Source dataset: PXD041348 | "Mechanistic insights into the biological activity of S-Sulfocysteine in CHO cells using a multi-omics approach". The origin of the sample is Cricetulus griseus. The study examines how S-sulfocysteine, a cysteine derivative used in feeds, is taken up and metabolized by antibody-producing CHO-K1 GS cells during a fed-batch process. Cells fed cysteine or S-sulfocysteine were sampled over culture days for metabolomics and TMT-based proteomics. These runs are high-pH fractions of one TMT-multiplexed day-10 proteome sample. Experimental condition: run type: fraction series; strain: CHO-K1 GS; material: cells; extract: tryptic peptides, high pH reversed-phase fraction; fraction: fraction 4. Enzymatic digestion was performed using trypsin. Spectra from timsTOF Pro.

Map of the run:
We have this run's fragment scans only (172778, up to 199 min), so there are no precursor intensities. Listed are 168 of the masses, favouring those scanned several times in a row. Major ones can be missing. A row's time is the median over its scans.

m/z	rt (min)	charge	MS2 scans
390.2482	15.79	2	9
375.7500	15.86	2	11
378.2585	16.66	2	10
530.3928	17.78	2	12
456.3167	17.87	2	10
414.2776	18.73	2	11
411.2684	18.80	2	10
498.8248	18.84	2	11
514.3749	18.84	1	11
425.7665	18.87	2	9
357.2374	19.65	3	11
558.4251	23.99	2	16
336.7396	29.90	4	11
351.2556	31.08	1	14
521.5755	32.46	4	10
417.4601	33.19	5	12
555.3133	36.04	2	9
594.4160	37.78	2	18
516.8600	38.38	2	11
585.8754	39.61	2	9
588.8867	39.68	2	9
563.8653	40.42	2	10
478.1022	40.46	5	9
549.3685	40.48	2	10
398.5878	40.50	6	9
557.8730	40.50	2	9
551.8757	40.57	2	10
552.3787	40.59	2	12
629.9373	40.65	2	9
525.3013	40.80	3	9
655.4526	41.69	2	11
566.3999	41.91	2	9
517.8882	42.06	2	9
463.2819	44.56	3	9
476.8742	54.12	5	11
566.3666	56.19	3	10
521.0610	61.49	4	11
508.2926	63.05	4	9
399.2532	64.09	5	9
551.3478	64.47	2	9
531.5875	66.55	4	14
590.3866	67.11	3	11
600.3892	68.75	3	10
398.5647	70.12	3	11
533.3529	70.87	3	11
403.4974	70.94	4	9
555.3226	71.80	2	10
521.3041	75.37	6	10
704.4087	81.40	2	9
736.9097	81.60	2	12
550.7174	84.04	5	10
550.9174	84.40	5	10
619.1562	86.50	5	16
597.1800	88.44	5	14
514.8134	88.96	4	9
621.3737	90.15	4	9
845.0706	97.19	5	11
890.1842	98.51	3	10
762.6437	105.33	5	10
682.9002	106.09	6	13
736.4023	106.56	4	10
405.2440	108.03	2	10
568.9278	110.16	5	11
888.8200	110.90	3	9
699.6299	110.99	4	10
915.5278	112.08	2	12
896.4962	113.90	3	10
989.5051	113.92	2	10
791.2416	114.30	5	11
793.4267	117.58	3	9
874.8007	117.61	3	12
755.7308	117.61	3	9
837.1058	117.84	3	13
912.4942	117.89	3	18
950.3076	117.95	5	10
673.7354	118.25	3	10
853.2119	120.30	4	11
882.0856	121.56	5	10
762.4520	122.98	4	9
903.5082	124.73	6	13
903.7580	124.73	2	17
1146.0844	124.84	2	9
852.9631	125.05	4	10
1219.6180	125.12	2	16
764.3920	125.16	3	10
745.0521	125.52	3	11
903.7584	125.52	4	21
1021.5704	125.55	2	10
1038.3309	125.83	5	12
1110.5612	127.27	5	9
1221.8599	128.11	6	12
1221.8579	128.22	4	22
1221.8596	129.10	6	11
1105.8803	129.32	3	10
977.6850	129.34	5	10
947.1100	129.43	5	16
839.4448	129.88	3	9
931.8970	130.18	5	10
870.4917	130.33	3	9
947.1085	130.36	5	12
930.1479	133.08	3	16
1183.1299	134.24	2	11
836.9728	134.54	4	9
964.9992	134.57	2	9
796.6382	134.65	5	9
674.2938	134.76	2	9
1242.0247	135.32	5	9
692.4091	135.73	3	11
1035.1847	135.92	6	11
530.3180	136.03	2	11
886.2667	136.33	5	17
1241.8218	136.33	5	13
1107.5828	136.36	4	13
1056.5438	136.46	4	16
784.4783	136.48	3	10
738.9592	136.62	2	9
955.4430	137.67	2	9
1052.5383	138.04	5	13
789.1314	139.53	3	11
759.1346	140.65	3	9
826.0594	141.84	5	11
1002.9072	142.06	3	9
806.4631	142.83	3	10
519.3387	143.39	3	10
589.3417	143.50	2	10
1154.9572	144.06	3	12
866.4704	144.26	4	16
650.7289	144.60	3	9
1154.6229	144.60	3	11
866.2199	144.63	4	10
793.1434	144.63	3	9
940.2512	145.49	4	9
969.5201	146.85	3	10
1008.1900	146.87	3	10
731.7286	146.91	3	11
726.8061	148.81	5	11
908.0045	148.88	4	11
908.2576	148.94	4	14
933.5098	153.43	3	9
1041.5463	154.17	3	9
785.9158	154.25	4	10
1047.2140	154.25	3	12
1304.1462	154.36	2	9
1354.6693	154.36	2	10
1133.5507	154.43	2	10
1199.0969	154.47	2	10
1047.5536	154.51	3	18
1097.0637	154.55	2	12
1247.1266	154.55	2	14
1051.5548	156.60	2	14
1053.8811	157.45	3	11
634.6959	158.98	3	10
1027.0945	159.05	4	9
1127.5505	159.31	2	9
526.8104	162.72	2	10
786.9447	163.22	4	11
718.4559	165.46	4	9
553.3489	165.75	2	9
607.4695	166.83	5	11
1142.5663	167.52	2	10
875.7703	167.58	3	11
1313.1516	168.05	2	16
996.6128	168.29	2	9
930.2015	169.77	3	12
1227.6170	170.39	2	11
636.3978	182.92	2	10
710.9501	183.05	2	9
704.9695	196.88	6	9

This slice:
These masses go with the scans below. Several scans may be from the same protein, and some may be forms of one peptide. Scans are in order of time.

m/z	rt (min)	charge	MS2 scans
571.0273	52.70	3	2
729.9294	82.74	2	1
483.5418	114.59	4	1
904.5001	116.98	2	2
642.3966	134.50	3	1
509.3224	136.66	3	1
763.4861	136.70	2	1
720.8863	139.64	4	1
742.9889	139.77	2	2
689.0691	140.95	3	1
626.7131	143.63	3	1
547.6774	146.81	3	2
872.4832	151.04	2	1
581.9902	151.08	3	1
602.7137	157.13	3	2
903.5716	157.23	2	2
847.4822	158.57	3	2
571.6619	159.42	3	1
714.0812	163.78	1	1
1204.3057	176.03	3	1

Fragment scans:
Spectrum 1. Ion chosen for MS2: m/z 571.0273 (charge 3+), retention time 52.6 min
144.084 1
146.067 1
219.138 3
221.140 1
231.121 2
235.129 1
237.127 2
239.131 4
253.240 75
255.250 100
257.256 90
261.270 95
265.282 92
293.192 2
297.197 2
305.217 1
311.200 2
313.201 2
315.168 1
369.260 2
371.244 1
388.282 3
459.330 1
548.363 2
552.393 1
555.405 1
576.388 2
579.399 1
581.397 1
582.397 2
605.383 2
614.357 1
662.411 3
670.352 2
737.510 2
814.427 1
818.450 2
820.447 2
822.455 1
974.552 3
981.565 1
Putative peptide: [TMTpro]-K[TMTpro]PGSAGGPK[TMTpro] [about even, 55%]
Protein: CLIP-associating protein 2 isoform X12 (Clasp2, A0A9J7GUV6), if the peptide is right
Labelled peaks:
m/z 548.363: y2
m/z 605.383: y3
m/z 662.411: y4
m/z 974.552: y8
m/z 737.510: b1
m/z 369.260: b1(2+)

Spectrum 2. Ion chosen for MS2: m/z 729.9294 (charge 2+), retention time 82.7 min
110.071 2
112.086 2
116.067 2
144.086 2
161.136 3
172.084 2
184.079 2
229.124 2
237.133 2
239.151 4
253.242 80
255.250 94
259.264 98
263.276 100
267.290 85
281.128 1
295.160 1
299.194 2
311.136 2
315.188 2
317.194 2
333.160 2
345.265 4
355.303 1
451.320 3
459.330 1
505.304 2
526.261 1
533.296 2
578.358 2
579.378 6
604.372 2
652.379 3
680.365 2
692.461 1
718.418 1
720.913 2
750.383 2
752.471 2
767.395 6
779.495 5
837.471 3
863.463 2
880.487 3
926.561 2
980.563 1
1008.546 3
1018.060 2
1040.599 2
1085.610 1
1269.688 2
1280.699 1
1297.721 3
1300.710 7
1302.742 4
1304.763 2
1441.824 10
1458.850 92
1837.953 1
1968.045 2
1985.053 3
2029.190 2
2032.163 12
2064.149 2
Putative peptide: [TMTpro]-NNFSIQK[TMTpro] [highly likely, 90%]
Protein: Thyroid hormone receptor interactor 11 (Trip11, A0A8C2LRS5)
Labelled peaks:
m/z 451.320: y1
m/z 579.378: y2
m/z 692.461: y3
m/z 779.495: y4
m/z 926.561: y5
m/z 1040.599: y6
m/z 533.296: b2
m/z 680.365: b3
m/z 767.395: b4
m/z 880.487: b5
m/z 1008.546: b6
m/z 750.383: b4-NH3
m/z 863.463: b5-NH3
m/z 505.304: a2
m/z 652.379: a3
m/z 720.913: precursor-H2O(2+)
m/z 1458.850: precursor

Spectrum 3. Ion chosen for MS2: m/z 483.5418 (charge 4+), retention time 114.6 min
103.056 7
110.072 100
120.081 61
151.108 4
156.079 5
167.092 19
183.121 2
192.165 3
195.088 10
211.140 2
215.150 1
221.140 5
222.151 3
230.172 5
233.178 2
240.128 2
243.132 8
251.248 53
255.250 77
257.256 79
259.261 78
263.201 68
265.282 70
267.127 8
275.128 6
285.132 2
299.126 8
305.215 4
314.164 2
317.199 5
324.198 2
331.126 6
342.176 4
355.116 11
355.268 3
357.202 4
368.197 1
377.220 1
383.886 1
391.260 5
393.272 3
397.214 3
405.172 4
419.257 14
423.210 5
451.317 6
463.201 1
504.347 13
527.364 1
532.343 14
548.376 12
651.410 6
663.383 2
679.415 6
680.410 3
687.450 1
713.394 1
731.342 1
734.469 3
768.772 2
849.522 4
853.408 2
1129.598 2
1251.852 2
Putative peptide: [TMTpro]-NLFIGHFHIPK[TMTpro] [about even, 55%]
Protein: Thyroid hormone receptor interactor 11 (Trip11, A0A8C2LRS5), if the peptide is right
Labelled peaks:
m/z 451.317: y1
m/z 548.376: y2
m/z 419.257: b1
m/z 532.343: b2
m/z 679.415: b3
m/z 849.522: b5
m/z 391.260: a1
m/z 504.347: a2
m/z 651.410: a3
m/z 110.072: H immonium
m/z 120.081: F immonium
m/z 305.215: cleaved tag

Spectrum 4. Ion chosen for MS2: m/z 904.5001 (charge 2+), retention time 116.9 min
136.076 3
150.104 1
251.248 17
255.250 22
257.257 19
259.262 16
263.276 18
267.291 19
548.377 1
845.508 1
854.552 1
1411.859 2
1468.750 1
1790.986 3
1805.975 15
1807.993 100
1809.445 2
Putative peptide: [TMTpro]-LGAGALNPGSYASLGR [about even, 60%]
Protein: CLIP-associating protein 2 isoform X12 (Clasp2, A0A9J7GUV6), if the peptide is right
Labelled peaks:
m/z 1807.993: precursor
m/z 136.076: Y immonium

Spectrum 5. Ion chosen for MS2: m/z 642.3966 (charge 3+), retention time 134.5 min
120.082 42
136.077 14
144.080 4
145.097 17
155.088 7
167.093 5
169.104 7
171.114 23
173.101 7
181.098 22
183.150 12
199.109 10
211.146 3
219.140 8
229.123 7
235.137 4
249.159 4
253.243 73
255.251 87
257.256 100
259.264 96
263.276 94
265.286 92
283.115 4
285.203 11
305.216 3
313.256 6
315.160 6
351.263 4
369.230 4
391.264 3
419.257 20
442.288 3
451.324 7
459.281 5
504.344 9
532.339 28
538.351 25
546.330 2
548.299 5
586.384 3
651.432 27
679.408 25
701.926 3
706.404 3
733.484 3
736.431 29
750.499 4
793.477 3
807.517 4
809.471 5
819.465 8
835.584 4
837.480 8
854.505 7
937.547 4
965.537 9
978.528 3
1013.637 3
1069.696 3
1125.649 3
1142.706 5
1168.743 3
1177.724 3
Putative peptide: [TMTpro]-NIFGTQPLVISK[TMTpro] [almost certain, 99%]
Protein: CLIP-associating protein 2 isoform X12 (Clasp2, A0A9J7GUV6)
Labelled peaks:
m/z 451.324: y1
m/z 538.351: y2
m/z 651.432: y3
m/z 750.499: y4
m/z 419.257: b1
m/z 532.339: b2
m/z 679.408: b3
m/z 736.431: b4
m/z 837.480: b5
m/z 965.537: b6
m/z 733.484: y4-NH3
m/z 819.465: b5-H2O
m/z 391.264: a1
m/z 504.344: a2
m/z 937.547: a6
m/z 120.082: F immonium
m/z 305.216: cleaved tag

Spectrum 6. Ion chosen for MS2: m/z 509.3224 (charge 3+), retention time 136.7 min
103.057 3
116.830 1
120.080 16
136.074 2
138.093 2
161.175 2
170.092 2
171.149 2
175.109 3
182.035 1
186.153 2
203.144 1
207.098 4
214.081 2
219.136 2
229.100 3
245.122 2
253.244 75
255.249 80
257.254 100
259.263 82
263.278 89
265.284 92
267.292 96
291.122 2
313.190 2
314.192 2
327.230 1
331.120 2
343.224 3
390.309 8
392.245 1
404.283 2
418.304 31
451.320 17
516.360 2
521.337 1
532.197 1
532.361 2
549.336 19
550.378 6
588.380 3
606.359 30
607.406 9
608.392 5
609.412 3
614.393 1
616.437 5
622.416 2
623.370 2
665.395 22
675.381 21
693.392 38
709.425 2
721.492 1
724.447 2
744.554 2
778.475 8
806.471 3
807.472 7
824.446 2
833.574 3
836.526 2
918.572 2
Putative peptide: [TMTpro]-LMGSILGVK[TMTpro] [almost certain, 99%]
Protein: Thyroid hormone receptor interactor 11 (Trip11, A0A8C2LRS5)
Labelled peaks:
m/z 451.320: y1
m/z 550.378: y2
m/z 607.406: y3
m/z 833.574: y5
m/z 418.304: b1
m/z 549.336: b2
m/z 606.359: b3
m/z 693.392: b4
m/z 806.471: b5
m/z 675.381: b4-H2O
m/z 521.337: a2
m/z 665.395: a4
m/z 778.475: a5

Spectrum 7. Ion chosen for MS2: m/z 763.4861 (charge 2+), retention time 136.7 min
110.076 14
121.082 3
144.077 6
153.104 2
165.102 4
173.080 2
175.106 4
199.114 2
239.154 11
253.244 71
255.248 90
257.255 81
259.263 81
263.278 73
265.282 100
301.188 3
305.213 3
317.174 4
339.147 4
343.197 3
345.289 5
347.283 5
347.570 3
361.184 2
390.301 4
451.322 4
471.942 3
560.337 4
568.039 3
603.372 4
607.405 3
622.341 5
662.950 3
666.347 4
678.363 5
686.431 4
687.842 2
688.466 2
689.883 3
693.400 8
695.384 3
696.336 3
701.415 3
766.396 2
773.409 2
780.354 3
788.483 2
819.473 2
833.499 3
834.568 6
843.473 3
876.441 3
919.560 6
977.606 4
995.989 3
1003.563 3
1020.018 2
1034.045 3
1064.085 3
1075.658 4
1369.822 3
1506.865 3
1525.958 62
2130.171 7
The same neutral mass as scan 6, at another charge and at about the same time. Shared peaks include that scan's b4, y1 and y3.
Putative peptide: [TMTpro]-LMGSILGVK[TMTpro] [highly likely, 85%]
Protein: Thyroid hormone receptor interactor 11 (Trip11, A0A8C2LRS5)
Labelled peaks:
m/z 451.322: y1
m/z 607.405: y3
m/z 693.400: b4
m/z 919.560: b6
m/z 1075.658: b8
m/z 390.301: a1
m/z 305.213: cleaved tag

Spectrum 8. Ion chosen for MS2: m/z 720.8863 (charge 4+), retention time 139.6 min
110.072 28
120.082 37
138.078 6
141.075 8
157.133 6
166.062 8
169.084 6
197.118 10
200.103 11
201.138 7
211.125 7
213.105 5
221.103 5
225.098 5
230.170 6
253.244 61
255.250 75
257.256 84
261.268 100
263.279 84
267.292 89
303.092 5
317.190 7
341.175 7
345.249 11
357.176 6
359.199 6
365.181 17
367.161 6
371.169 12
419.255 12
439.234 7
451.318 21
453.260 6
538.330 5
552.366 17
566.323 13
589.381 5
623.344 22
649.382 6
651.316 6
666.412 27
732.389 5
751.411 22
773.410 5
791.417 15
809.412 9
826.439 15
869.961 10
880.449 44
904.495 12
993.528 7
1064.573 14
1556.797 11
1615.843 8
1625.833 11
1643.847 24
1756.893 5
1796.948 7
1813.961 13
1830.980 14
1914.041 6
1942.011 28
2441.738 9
Putative peptide: [TMTpro]-NFGQELAQVQHSIGQLC[Carbamidomethyl]NTK[TMTpro] [almost certain, 99%]
Protein: Thyroid hormone receptor interactor 11 (Trip11, A0A8C2LRS5)
Labelled peaks:
m/z 451.318: y1
m/z 552.366: y2
m/z 666.412: y3
m/z 826.439: y4
m/z 419.255: b1
m/z 566.323: b2
m/z 623.344: b3
m/z 751.411: b4
m/z 880.449: b5
m/z 993.528: b6
m/z 1064.573: b7
m/z 1556.797: b11
m/z 1643.847: b12
m/z 1813.961: b14
m/z 1942.011: b15
m/z 649.382: y3-NH3
m/z 809.412: y4-NH3
m/z 1625.833: b12-H2O
m/z 869.961: b13-H2O(2+)
m/z 1796.948: b14-NH3
m/z 538.330: a2
m/z 1615.843: a12
m/z 110.072: H immonium
m/z 120.082: F immonium

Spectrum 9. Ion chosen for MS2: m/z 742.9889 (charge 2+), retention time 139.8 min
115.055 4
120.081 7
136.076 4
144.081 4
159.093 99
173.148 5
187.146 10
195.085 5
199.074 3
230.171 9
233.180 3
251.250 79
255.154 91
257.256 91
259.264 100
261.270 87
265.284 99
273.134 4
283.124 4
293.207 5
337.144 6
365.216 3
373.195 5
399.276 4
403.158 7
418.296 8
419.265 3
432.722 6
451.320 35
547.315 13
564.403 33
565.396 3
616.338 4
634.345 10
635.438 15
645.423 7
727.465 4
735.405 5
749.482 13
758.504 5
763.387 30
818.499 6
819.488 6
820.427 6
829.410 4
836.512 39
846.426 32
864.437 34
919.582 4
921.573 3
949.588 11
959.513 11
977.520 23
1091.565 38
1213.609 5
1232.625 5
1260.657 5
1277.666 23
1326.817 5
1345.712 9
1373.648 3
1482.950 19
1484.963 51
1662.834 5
Putative peptide: [TMTpro]-LLNLYIK[TMTpro] [highly likely, 90%]
Protein: CLIP-associating protein 2 isoform X12 (Clasp2, A0A9J7GUV6)
Labelled peaks:
m/z 451.320: y1
m/z 564.403: y2
m/z 727.465: y3
m/z 418.296: b1
m/z 645.423: b3
m/z 758.504: b4
m/z 921.573: b5
m/z 1484.963: precursor
m/z 136.076: Y immonium
Looks chimeric with: [TMTpro]-NQSETLNWLSNAIK[TMTpro], charge 3, m/z 742.75; its peaks: b2 547.315, b3 634.345, y3 635.438, y4 749.482, b4 763.387, y5 836.512, b5 864.437, b6 977.520, b7 1091.565, b12 1662.834

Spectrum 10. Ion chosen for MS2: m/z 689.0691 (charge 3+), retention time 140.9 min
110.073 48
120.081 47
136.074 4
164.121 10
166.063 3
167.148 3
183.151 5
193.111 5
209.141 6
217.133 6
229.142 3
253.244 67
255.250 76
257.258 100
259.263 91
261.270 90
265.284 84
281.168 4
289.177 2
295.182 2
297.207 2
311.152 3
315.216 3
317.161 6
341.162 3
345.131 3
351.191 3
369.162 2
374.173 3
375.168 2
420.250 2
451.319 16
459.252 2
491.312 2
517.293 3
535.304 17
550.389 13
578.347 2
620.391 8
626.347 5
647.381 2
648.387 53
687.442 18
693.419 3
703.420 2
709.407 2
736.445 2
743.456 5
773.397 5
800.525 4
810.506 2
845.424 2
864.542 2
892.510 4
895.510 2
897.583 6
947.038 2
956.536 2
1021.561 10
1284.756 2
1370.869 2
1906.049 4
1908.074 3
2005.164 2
Putative peptide: [TMTpro]-TEIPFEFPLHVK[TMTpro] [almost certain, 99%]
Protein: Vacuolar protein sorting-associated protein 26C (Vps26c, A0A8C2M4M6)
Labelled peaks:
m/z 451.319: y1
m/z 550.389: y2
m/z 687.442: y3
m/z 800.525: y4
m/z 897.583: y5
m/z 709.407: y9(2+)
m/z 535.304: b2
m/z 648.387: b3
m/z 892.510: b5
m/z 1021.561: b6
m/z 578.347: y7-H2O(2+)
m/z 517.293: b2-H2O
m/z 620.391: a3
m/z 374.173: int PFE
m/z 110.073: H immonium
m/z 120.081: F immonium

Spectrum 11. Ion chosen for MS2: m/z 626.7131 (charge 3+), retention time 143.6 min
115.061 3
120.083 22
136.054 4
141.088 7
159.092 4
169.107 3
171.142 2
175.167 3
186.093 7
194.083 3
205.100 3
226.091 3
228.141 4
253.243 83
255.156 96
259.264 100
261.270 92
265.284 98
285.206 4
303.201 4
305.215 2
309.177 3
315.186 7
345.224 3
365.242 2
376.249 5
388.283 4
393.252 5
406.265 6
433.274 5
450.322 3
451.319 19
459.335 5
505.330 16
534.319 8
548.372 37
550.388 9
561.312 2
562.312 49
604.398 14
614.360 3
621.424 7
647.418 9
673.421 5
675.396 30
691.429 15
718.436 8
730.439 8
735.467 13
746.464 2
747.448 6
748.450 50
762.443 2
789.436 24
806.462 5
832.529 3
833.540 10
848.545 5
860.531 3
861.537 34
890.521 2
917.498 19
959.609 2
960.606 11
Putative peptide: [TMTpro]-AGELNQLLNAVK[TMTpro] [almost certain, 99%]
Protein: Thyroid hormone receptor interactor 11 (Trip11, A0A8C2LRS5)
Labelled peaks:
m/z 451.319: y1
m/z 550.388: y2
m/z 621.424: y3
m/z 735.467: y4
m/z 848.545: y5
m/z 376.249: b1
m/z 433.274: b2
m/z 562.312: b3
m/z 675.396: b4
m/z 789.436: b5
m/z 917.498: b6
m/z 604.398: y3-NH3
m/z 718.436: y4-NH3
m/z 534.319: a3
m/z 305.215: cleaved tag

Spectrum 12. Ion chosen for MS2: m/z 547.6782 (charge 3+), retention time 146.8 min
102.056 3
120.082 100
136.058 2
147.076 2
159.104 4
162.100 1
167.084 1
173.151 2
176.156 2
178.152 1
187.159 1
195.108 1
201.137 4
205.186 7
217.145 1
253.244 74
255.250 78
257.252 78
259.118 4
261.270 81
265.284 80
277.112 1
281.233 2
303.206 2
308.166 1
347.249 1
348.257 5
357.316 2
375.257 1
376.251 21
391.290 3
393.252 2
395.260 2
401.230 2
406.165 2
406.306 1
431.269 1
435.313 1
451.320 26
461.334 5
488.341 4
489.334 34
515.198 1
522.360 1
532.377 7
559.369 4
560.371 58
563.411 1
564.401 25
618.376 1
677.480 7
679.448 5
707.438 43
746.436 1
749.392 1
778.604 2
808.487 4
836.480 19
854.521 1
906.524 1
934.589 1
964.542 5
Putative peptide: [TMTpro]-ALAFEQLLK[TMTpro] [highly likely, 95%]
Protein: Thyroid hormone receptor interactor 11 (Trip11, A0A8C2LRS5)
Labelled peaks:
m/z 451.320: y1
m/z 564.401: y2
m/z 677.480: y3
m/z 934.589: y5
m/z 376.251: b1
m/z 489.334: b2
m/z 560.371: b3
m/z 707.438: b4
m/z 836.480: b5
m/z 964.542: b6
m/z 348.257: a1
m/z 461.334: a2
m/z 532.377: a3
m/z 679.448: a4
m/z 808.487: a5
m/z 102.056: E immonium
m/z 120.082: F immonium

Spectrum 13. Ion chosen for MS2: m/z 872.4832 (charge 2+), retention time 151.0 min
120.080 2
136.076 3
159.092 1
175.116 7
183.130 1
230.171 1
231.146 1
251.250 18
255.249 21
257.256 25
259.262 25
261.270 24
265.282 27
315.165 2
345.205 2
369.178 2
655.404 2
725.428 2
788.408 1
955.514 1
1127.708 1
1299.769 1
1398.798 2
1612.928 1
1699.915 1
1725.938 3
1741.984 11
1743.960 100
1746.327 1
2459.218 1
Putative peptide: [TMTpro]-SYVAMVTTALIDR [highly likely, 90%]
Protein: CLIP-associating protein 2 isoform X12 (Clasp2, A0A9J7GUV6)
Labelled peaks:
m/z 175.116: y1
m/z 725.428: b4
m/z 955.514: b6
m/z 1743.960: precursor
m/z 136.076: Y immonium

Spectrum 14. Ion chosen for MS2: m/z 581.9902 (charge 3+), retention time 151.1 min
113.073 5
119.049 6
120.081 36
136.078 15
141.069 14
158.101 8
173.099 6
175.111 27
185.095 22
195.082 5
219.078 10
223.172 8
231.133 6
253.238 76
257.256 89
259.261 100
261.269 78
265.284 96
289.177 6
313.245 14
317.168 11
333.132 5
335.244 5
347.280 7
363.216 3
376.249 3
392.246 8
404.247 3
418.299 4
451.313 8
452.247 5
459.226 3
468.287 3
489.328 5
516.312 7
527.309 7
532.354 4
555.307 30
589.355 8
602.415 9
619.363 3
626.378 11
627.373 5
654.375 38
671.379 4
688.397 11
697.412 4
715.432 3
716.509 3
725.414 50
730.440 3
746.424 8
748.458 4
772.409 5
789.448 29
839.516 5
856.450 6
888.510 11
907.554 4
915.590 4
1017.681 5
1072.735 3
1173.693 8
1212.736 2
Putative peptide: [TMTpro]-SYVAMVTTALIDR [almost certain, 99%]
Protein: CLIP-associating protein 2 isoform X12 (Clasp2, A0A9J7GUV6)
Labelled peaks:
m/z 516.312: y4
m/z 688.397: y6
m/z 789.448: y7
m/z 888.510: y8
m/z 392.246: b1
m/z 555.307: b2
m/z 654.375: b3
m/z 725.414: b4
m/z 856.450: b5
m/z 772.409: y7-NH3
m/z 527.309: a2
m/z 626.378: a3

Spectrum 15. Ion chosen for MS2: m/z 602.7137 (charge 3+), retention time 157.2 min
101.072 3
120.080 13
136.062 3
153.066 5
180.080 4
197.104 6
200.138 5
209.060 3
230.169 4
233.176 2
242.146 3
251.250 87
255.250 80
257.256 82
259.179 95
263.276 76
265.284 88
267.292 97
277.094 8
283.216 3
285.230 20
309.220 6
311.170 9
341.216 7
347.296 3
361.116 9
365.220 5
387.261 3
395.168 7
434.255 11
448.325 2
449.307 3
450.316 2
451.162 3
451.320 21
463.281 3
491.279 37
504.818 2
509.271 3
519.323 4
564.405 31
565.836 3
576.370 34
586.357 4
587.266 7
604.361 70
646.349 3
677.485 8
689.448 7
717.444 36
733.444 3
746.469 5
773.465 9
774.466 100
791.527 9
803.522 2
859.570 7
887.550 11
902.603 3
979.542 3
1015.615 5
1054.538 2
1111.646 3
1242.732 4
Putative peptide: [TMTpro]-EGLLGLQNLLK[TMTpro] [almost certain, 99%]
Protein: CLIP-associating protein 2 isoform X12 (Clasp2, A0A9J7GUV6)
Labelled peaks:
m/z 451.320: y1
m/z 564.405: y2
m/z 677.485: y3
m/z 791.527: y4
m/z 434.255: b1
m/z 491.279: b2
m/z 604.361: b3
m/z 717.444: b4
m/z 774.466: b5
m/z 887.550: b6
m/z 1015.615: b7
m/z 1242.732: b9
m/z 586.357: b3-H2O
m/z 1111.646: b8-H2O
m/z 463.281: a2
m/z 576.370: a3
m/z 689.448: a4
m/z 746.469: a5
m/z 341.216: int NLL
m/z 101.072: Q immonium

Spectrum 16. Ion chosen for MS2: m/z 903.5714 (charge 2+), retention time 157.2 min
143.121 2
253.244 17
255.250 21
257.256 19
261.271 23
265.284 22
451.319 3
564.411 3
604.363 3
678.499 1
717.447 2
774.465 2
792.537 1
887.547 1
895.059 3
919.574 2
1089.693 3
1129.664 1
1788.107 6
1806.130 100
Same neutral mass as scan 15, in a different charge state and at about the same time. Shared peaks include that scan's b3, b4, b5, b6, y1 and y2.
Putative peptide: [TMTpro]-EGLLGLQNLLK[TMTpro] [highly likely, 90%]
Protein: CLIP-associating protein 2 isoform X12 (Clasp2, A0A9J7GUV6)
Labelled peaks:
m/z 451.319: y1
m/z 564.411: y2
m/z 919.574: y5
m/z 1089.693: y7
m/z 604.363: b3
m/z 717.447: b4
m/z 774.465: b5
m/z 887.547: b6
m/z 1129.664: b8
m/z 895.059: precursor-NH3(2+)
m/z 1806.130: precursor

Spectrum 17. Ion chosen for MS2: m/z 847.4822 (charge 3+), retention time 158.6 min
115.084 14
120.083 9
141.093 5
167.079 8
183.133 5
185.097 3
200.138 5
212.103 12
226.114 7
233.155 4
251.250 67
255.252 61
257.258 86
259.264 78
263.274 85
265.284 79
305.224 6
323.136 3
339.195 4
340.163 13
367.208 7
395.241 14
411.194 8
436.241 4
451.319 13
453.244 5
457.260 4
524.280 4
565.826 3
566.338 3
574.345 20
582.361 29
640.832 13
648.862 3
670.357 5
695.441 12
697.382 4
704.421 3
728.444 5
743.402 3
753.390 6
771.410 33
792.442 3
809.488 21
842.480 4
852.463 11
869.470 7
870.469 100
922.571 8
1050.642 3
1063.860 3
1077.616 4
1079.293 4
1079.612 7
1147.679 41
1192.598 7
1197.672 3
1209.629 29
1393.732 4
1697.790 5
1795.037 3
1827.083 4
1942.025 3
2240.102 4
Putative peptide: [TMTpro]-MSFTVPNQALPQLNIMK[TMTpro] [almost certain, 99%]
Protein: Inositol polyphosphate 5-phosphatase OCRL (H671_xg20533, A0A061HXJ6)
Labelled peaks:
m/z 451.319: y1
m/z 582.361: y2
m/z 695.441: y3
m/z 809.488: y4
m/z 922.571: y5
m/z 1050.642: y6
m/z 1147.679: y7
m/z 574.345: y7(2+)
m/z 670.357: b3
m/z 771.410: b4
m/z 870.469: b5
m/z 1209.629: b8
m/z 1393.732: b10
m/z 565.826: y7-NH3(2+)
m/z 753.390: b4-H2O
m/z 852.463: b5-H2O
m/z 1192.598: b8-NH3
m/z 1942.025: b15-NH3
m/z 842.480: a5
m/z 340.163: int PNQ
m/z 453.244: int PQLN
m/z 524.280: int PNQAL
m/z 120.083: F immonium

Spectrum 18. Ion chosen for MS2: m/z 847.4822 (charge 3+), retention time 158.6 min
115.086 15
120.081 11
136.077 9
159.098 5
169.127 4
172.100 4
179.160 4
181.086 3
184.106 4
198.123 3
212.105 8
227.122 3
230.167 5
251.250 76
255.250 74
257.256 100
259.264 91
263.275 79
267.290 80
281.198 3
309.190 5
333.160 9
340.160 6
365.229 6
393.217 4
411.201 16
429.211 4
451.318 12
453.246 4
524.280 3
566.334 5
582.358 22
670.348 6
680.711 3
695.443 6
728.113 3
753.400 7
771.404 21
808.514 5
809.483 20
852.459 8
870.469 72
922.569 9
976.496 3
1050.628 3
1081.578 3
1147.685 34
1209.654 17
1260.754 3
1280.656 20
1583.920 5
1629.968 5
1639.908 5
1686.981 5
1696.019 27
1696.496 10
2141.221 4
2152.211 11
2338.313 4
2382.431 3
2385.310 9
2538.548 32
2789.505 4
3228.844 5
Same precursor as scan 17 and at about the same time. Recurring here: scan 17's b5, y1, y2, y3, y4, y5, y6 and y7.
Putative peptide: [TMTpro]-MSFTVPNQALPQLNIMK[TMTpro] [almost certain, 99%]
Protein: Inositol polyphosphate 5-phosphatase OCRL (H671_xg20533, A0A061HXJ6)
Labelled peaks:
m/z 451.318: y1
m/z 582.358: y2
m/z 695.443: y3
m/z 809.483: y4
m/z 922.569: y5
m/z 1050.628: y6
m/z 1147.685: y7
m/z 1260.754: y8
m/z 670.348: b3
m/z 771.404: b4
m/z 870.469: b5
m/z 1081.578: b7
m/z 1280.656: b9
m/z 753.400: b4-H2O
m/z 852.459: b5-H2O
m/z 340.160: int PNQ
m/z 453.246: int PQLN
m/z 524.280: int PNQAL
m/z 120.081: F immonium

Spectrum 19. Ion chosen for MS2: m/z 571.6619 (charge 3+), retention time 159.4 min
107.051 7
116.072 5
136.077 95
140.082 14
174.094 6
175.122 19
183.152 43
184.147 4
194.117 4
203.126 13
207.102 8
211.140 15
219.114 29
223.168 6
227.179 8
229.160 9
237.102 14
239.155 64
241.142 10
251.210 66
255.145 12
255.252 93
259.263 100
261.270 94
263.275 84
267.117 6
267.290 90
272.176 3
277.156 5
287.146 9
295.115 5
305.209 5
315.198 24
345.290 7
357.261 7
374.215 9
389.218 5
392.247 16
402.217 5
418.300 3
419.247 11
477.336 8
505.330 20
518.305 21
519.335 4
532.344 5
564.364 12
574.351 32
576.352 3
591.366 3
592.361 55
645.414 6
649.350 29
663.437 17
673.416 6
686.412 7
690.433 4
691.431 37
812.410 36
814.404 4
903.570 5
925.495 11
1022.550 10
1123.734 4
Putative peptide: [TMTpro]-SLSVPLYMVFPR [almost certain, 99%]
Protein: Vacuolar protein sorting-associated protein 26C (Vps26c, A0A8C2M4M6)
Labelled peaks:
m/z 175.122: y1
m/z 272.176: y2
m/z 419.247: y3
m/z 518.305: y4
m/z 649.350: y5
m/z 812.410: y6
m/z 925.495: y7
m/z 1022.550: y8
m/z 392.247: b1
m/z 505.330: b2
m/z 592.361: b3
m/z 691.431: b4
m/z 255.145: y2-NH3
m/z 402.217: y3-NH3
m/z 574.351: b3-H2O
m/z 673.416: b4-H2O
m/z 477.336: a2
m/z 564.364: a3
m/z 663.437: a4
m/z 136.077: Y immonium

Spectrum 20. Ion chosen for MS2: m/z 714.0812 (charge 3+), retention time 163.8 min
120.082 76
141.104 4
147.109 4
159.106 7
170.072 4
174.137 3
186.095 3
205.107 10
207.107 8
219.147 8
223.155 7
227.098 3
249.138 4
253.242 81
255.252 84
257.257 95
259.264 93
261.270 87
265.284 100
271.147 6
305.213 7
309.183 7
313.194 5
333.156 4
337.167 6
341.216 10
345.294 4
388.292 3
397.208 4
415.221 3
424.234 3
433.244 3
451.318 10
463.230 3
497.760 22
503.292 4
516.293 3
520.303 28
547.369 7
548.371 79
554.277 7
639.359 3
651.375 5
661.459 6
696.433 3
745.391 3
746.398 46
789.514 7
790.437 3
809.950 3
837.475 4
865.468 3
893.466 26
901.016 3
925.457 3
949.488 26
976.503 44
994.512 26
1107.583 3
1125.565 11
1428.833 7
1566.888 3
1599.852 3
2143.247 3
Putative peptide: [TMTpro]-NTPEFTMLLGALPK[TMTpro] [almost certain, 99%]
Protein: CLIP-associating protein 2 isoform X12 (Clasp2, A0A9J7GUV6)
Labelled peaks:
m/z 451.318: y1
m/z 548.371: y2
m/z 661.459: y3
m/z 789.514: y5
m/z 520.303: b2
m/z 746.398: b4
m/z 893.466: b5
m/z 994.512: b6
m/z 976.503: b6-H2O
m/z 865.468: a5
m/z 120.082: F immonium
m/z 305.213: cleaved tag

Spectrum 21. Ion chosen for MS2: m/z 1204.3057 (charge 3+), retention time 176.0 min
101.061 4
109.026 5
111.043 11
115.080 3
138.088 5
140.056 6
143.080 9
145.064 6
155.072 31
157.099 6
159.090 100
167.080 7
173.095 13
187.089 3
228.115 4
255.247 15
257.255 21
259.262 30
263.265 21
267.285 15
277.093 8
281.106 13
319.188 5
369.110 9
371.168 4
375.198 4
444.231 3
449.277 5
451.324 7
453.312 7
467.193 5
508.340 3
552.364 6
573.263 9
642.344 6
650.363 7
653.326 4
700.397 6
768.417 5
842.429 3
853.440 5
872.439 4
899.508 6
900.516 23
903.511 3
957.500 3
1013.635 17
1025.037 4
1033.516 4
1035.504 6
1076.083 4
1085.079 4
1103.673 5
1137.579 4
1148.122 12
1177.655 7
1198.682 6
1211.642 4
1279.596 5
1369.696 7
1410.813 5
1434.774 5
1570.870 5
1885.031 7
Putative peptide: [Acetyl]-SSWLGGLGSGLGQSLGQVGGSLASLTGQISNFTK[TMTpro] [highly likely, 90%]
Protein: Thyroid hormone receptor interactor 11 (Trip11, A0A8C2LRS5)
Labelled peaks:
m/z 451.324: y1
m/z 552.364: y2
m/z 900.516: y5
m/z 1198.682: y8
m/z 650.363: y9(2+)
m/z 1570.870: y12
m/z 1885.031: y16
m/z 1085.079: y19(2+)
m/z 1434.774: y27(2+)
m/z 573.263: b5
m/z 1076.083: y19-H2O(2+)
m/z 159.090: W immonium

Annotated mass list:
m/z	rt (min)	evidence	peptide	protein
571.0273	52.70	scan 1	[TMTpro]-K[TMTpro]PGSAGGPK[TMTpro] (uncertain)	Clasp2, if the peptide is right
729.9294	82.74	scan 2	[TMTpro]-NNFSIQK[TMTpro]	Trip11
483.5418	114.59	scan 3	[TMTpro]-NLFIGHFHIPK[TMTpro] (uncertain)	Trip11, if the peptide is right
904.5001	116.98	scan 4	[TMTpro]-LGAGALNPGSYASLGR (uncertain)	Clasp2, if the peptide is right
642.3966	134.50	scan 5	[TMTpro]-NIFGTQPLVISK[TMTpro]	Clasp2
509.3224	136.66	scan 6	[TMTpro]-LMGSILGVK[TMTpro]	Trip11
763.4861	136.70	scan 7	[TMTpro]-LMGSILGVK[TMTpro]	Trip11
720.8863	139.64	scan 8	[TMTpro]-NFGQELAQVQHSIGQLC[Carbamidomethyl]NTK[TMTpro]	Trip11
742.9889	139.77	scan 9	[TMTpro]-LLNLYIK[TMTpro]	Clasp2
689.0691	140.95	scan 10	[TMTpro]-TEIPFEFPLHVK[TMTpro]	Vps26c
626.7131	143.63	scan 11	[TMTpro]-AGELNQLLNAVK[TMTpro]	Trip11
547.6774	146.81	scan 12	[TMTpro]-ALAFEQLLK[TMTpro]	Trip11
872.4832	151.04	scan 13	[TMTpro]-SYVAMVTTALIDR	Clasp2
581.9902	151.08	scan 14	[TMTpro]-SYVAMVTTALIDR	Clasp2
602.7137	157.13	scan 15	[TMTpro]-EGLLGLQNLLK[TMTpro]	Clasp2
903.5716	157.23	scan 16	[TMTpro]-EGLLGLQNLLK[TMTpro]	Clasp2
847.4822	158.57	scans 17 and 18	[TMTpro]-MSFTVPNQALPQLNIMK[TMTpro]	Inositol polyphosphate 5-phosphatase OCRL (A0A061HXJ6)
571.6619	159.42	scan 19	[TMTpro]-SLSVPLYMVFPR	Vps26c
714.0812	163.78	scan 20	[TMTpro]-NTPEFTMLLGALPK[TMTpro]	Clasp2
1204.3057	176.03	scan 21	[Acetyl]-SSWLGGLGSGLGQSLGQVGGSLASLTGQISNFTK[TMTpro]	Trip11

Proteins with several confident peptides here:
- Scans 2, 6, 7, 8, 11, 12 and 21: 6 peptides of Thyroid hormone receptor interactor 11 (Trip11, A0A8C2LRS5). These scans cover residues 2-35, 596-602, 1281-1300, 1505-1513, 1520-1531 and 1803-1811 of its 1977 residues. Scan 3 may belong here too.
- Scans 5, 9, 13, 14, 15, 16 and 20: 5 peptides of CLIP-associating protein 2 isoform X12 (Clasp2, A0A9J7GUV6). These scans cover residues 87-99, 156-167, 890-900, 1087-1100 and 1503-1509 of its 1528 residues. Scans 1 and 4 may belong here too.
- Scans 10 and 19: 2 peptides of Vacuolar protein sorting-associated protein 26C (Vps26c, A0A8C2M4M6). These scans cover residues 89-100 and 245-256 of its 297 residues.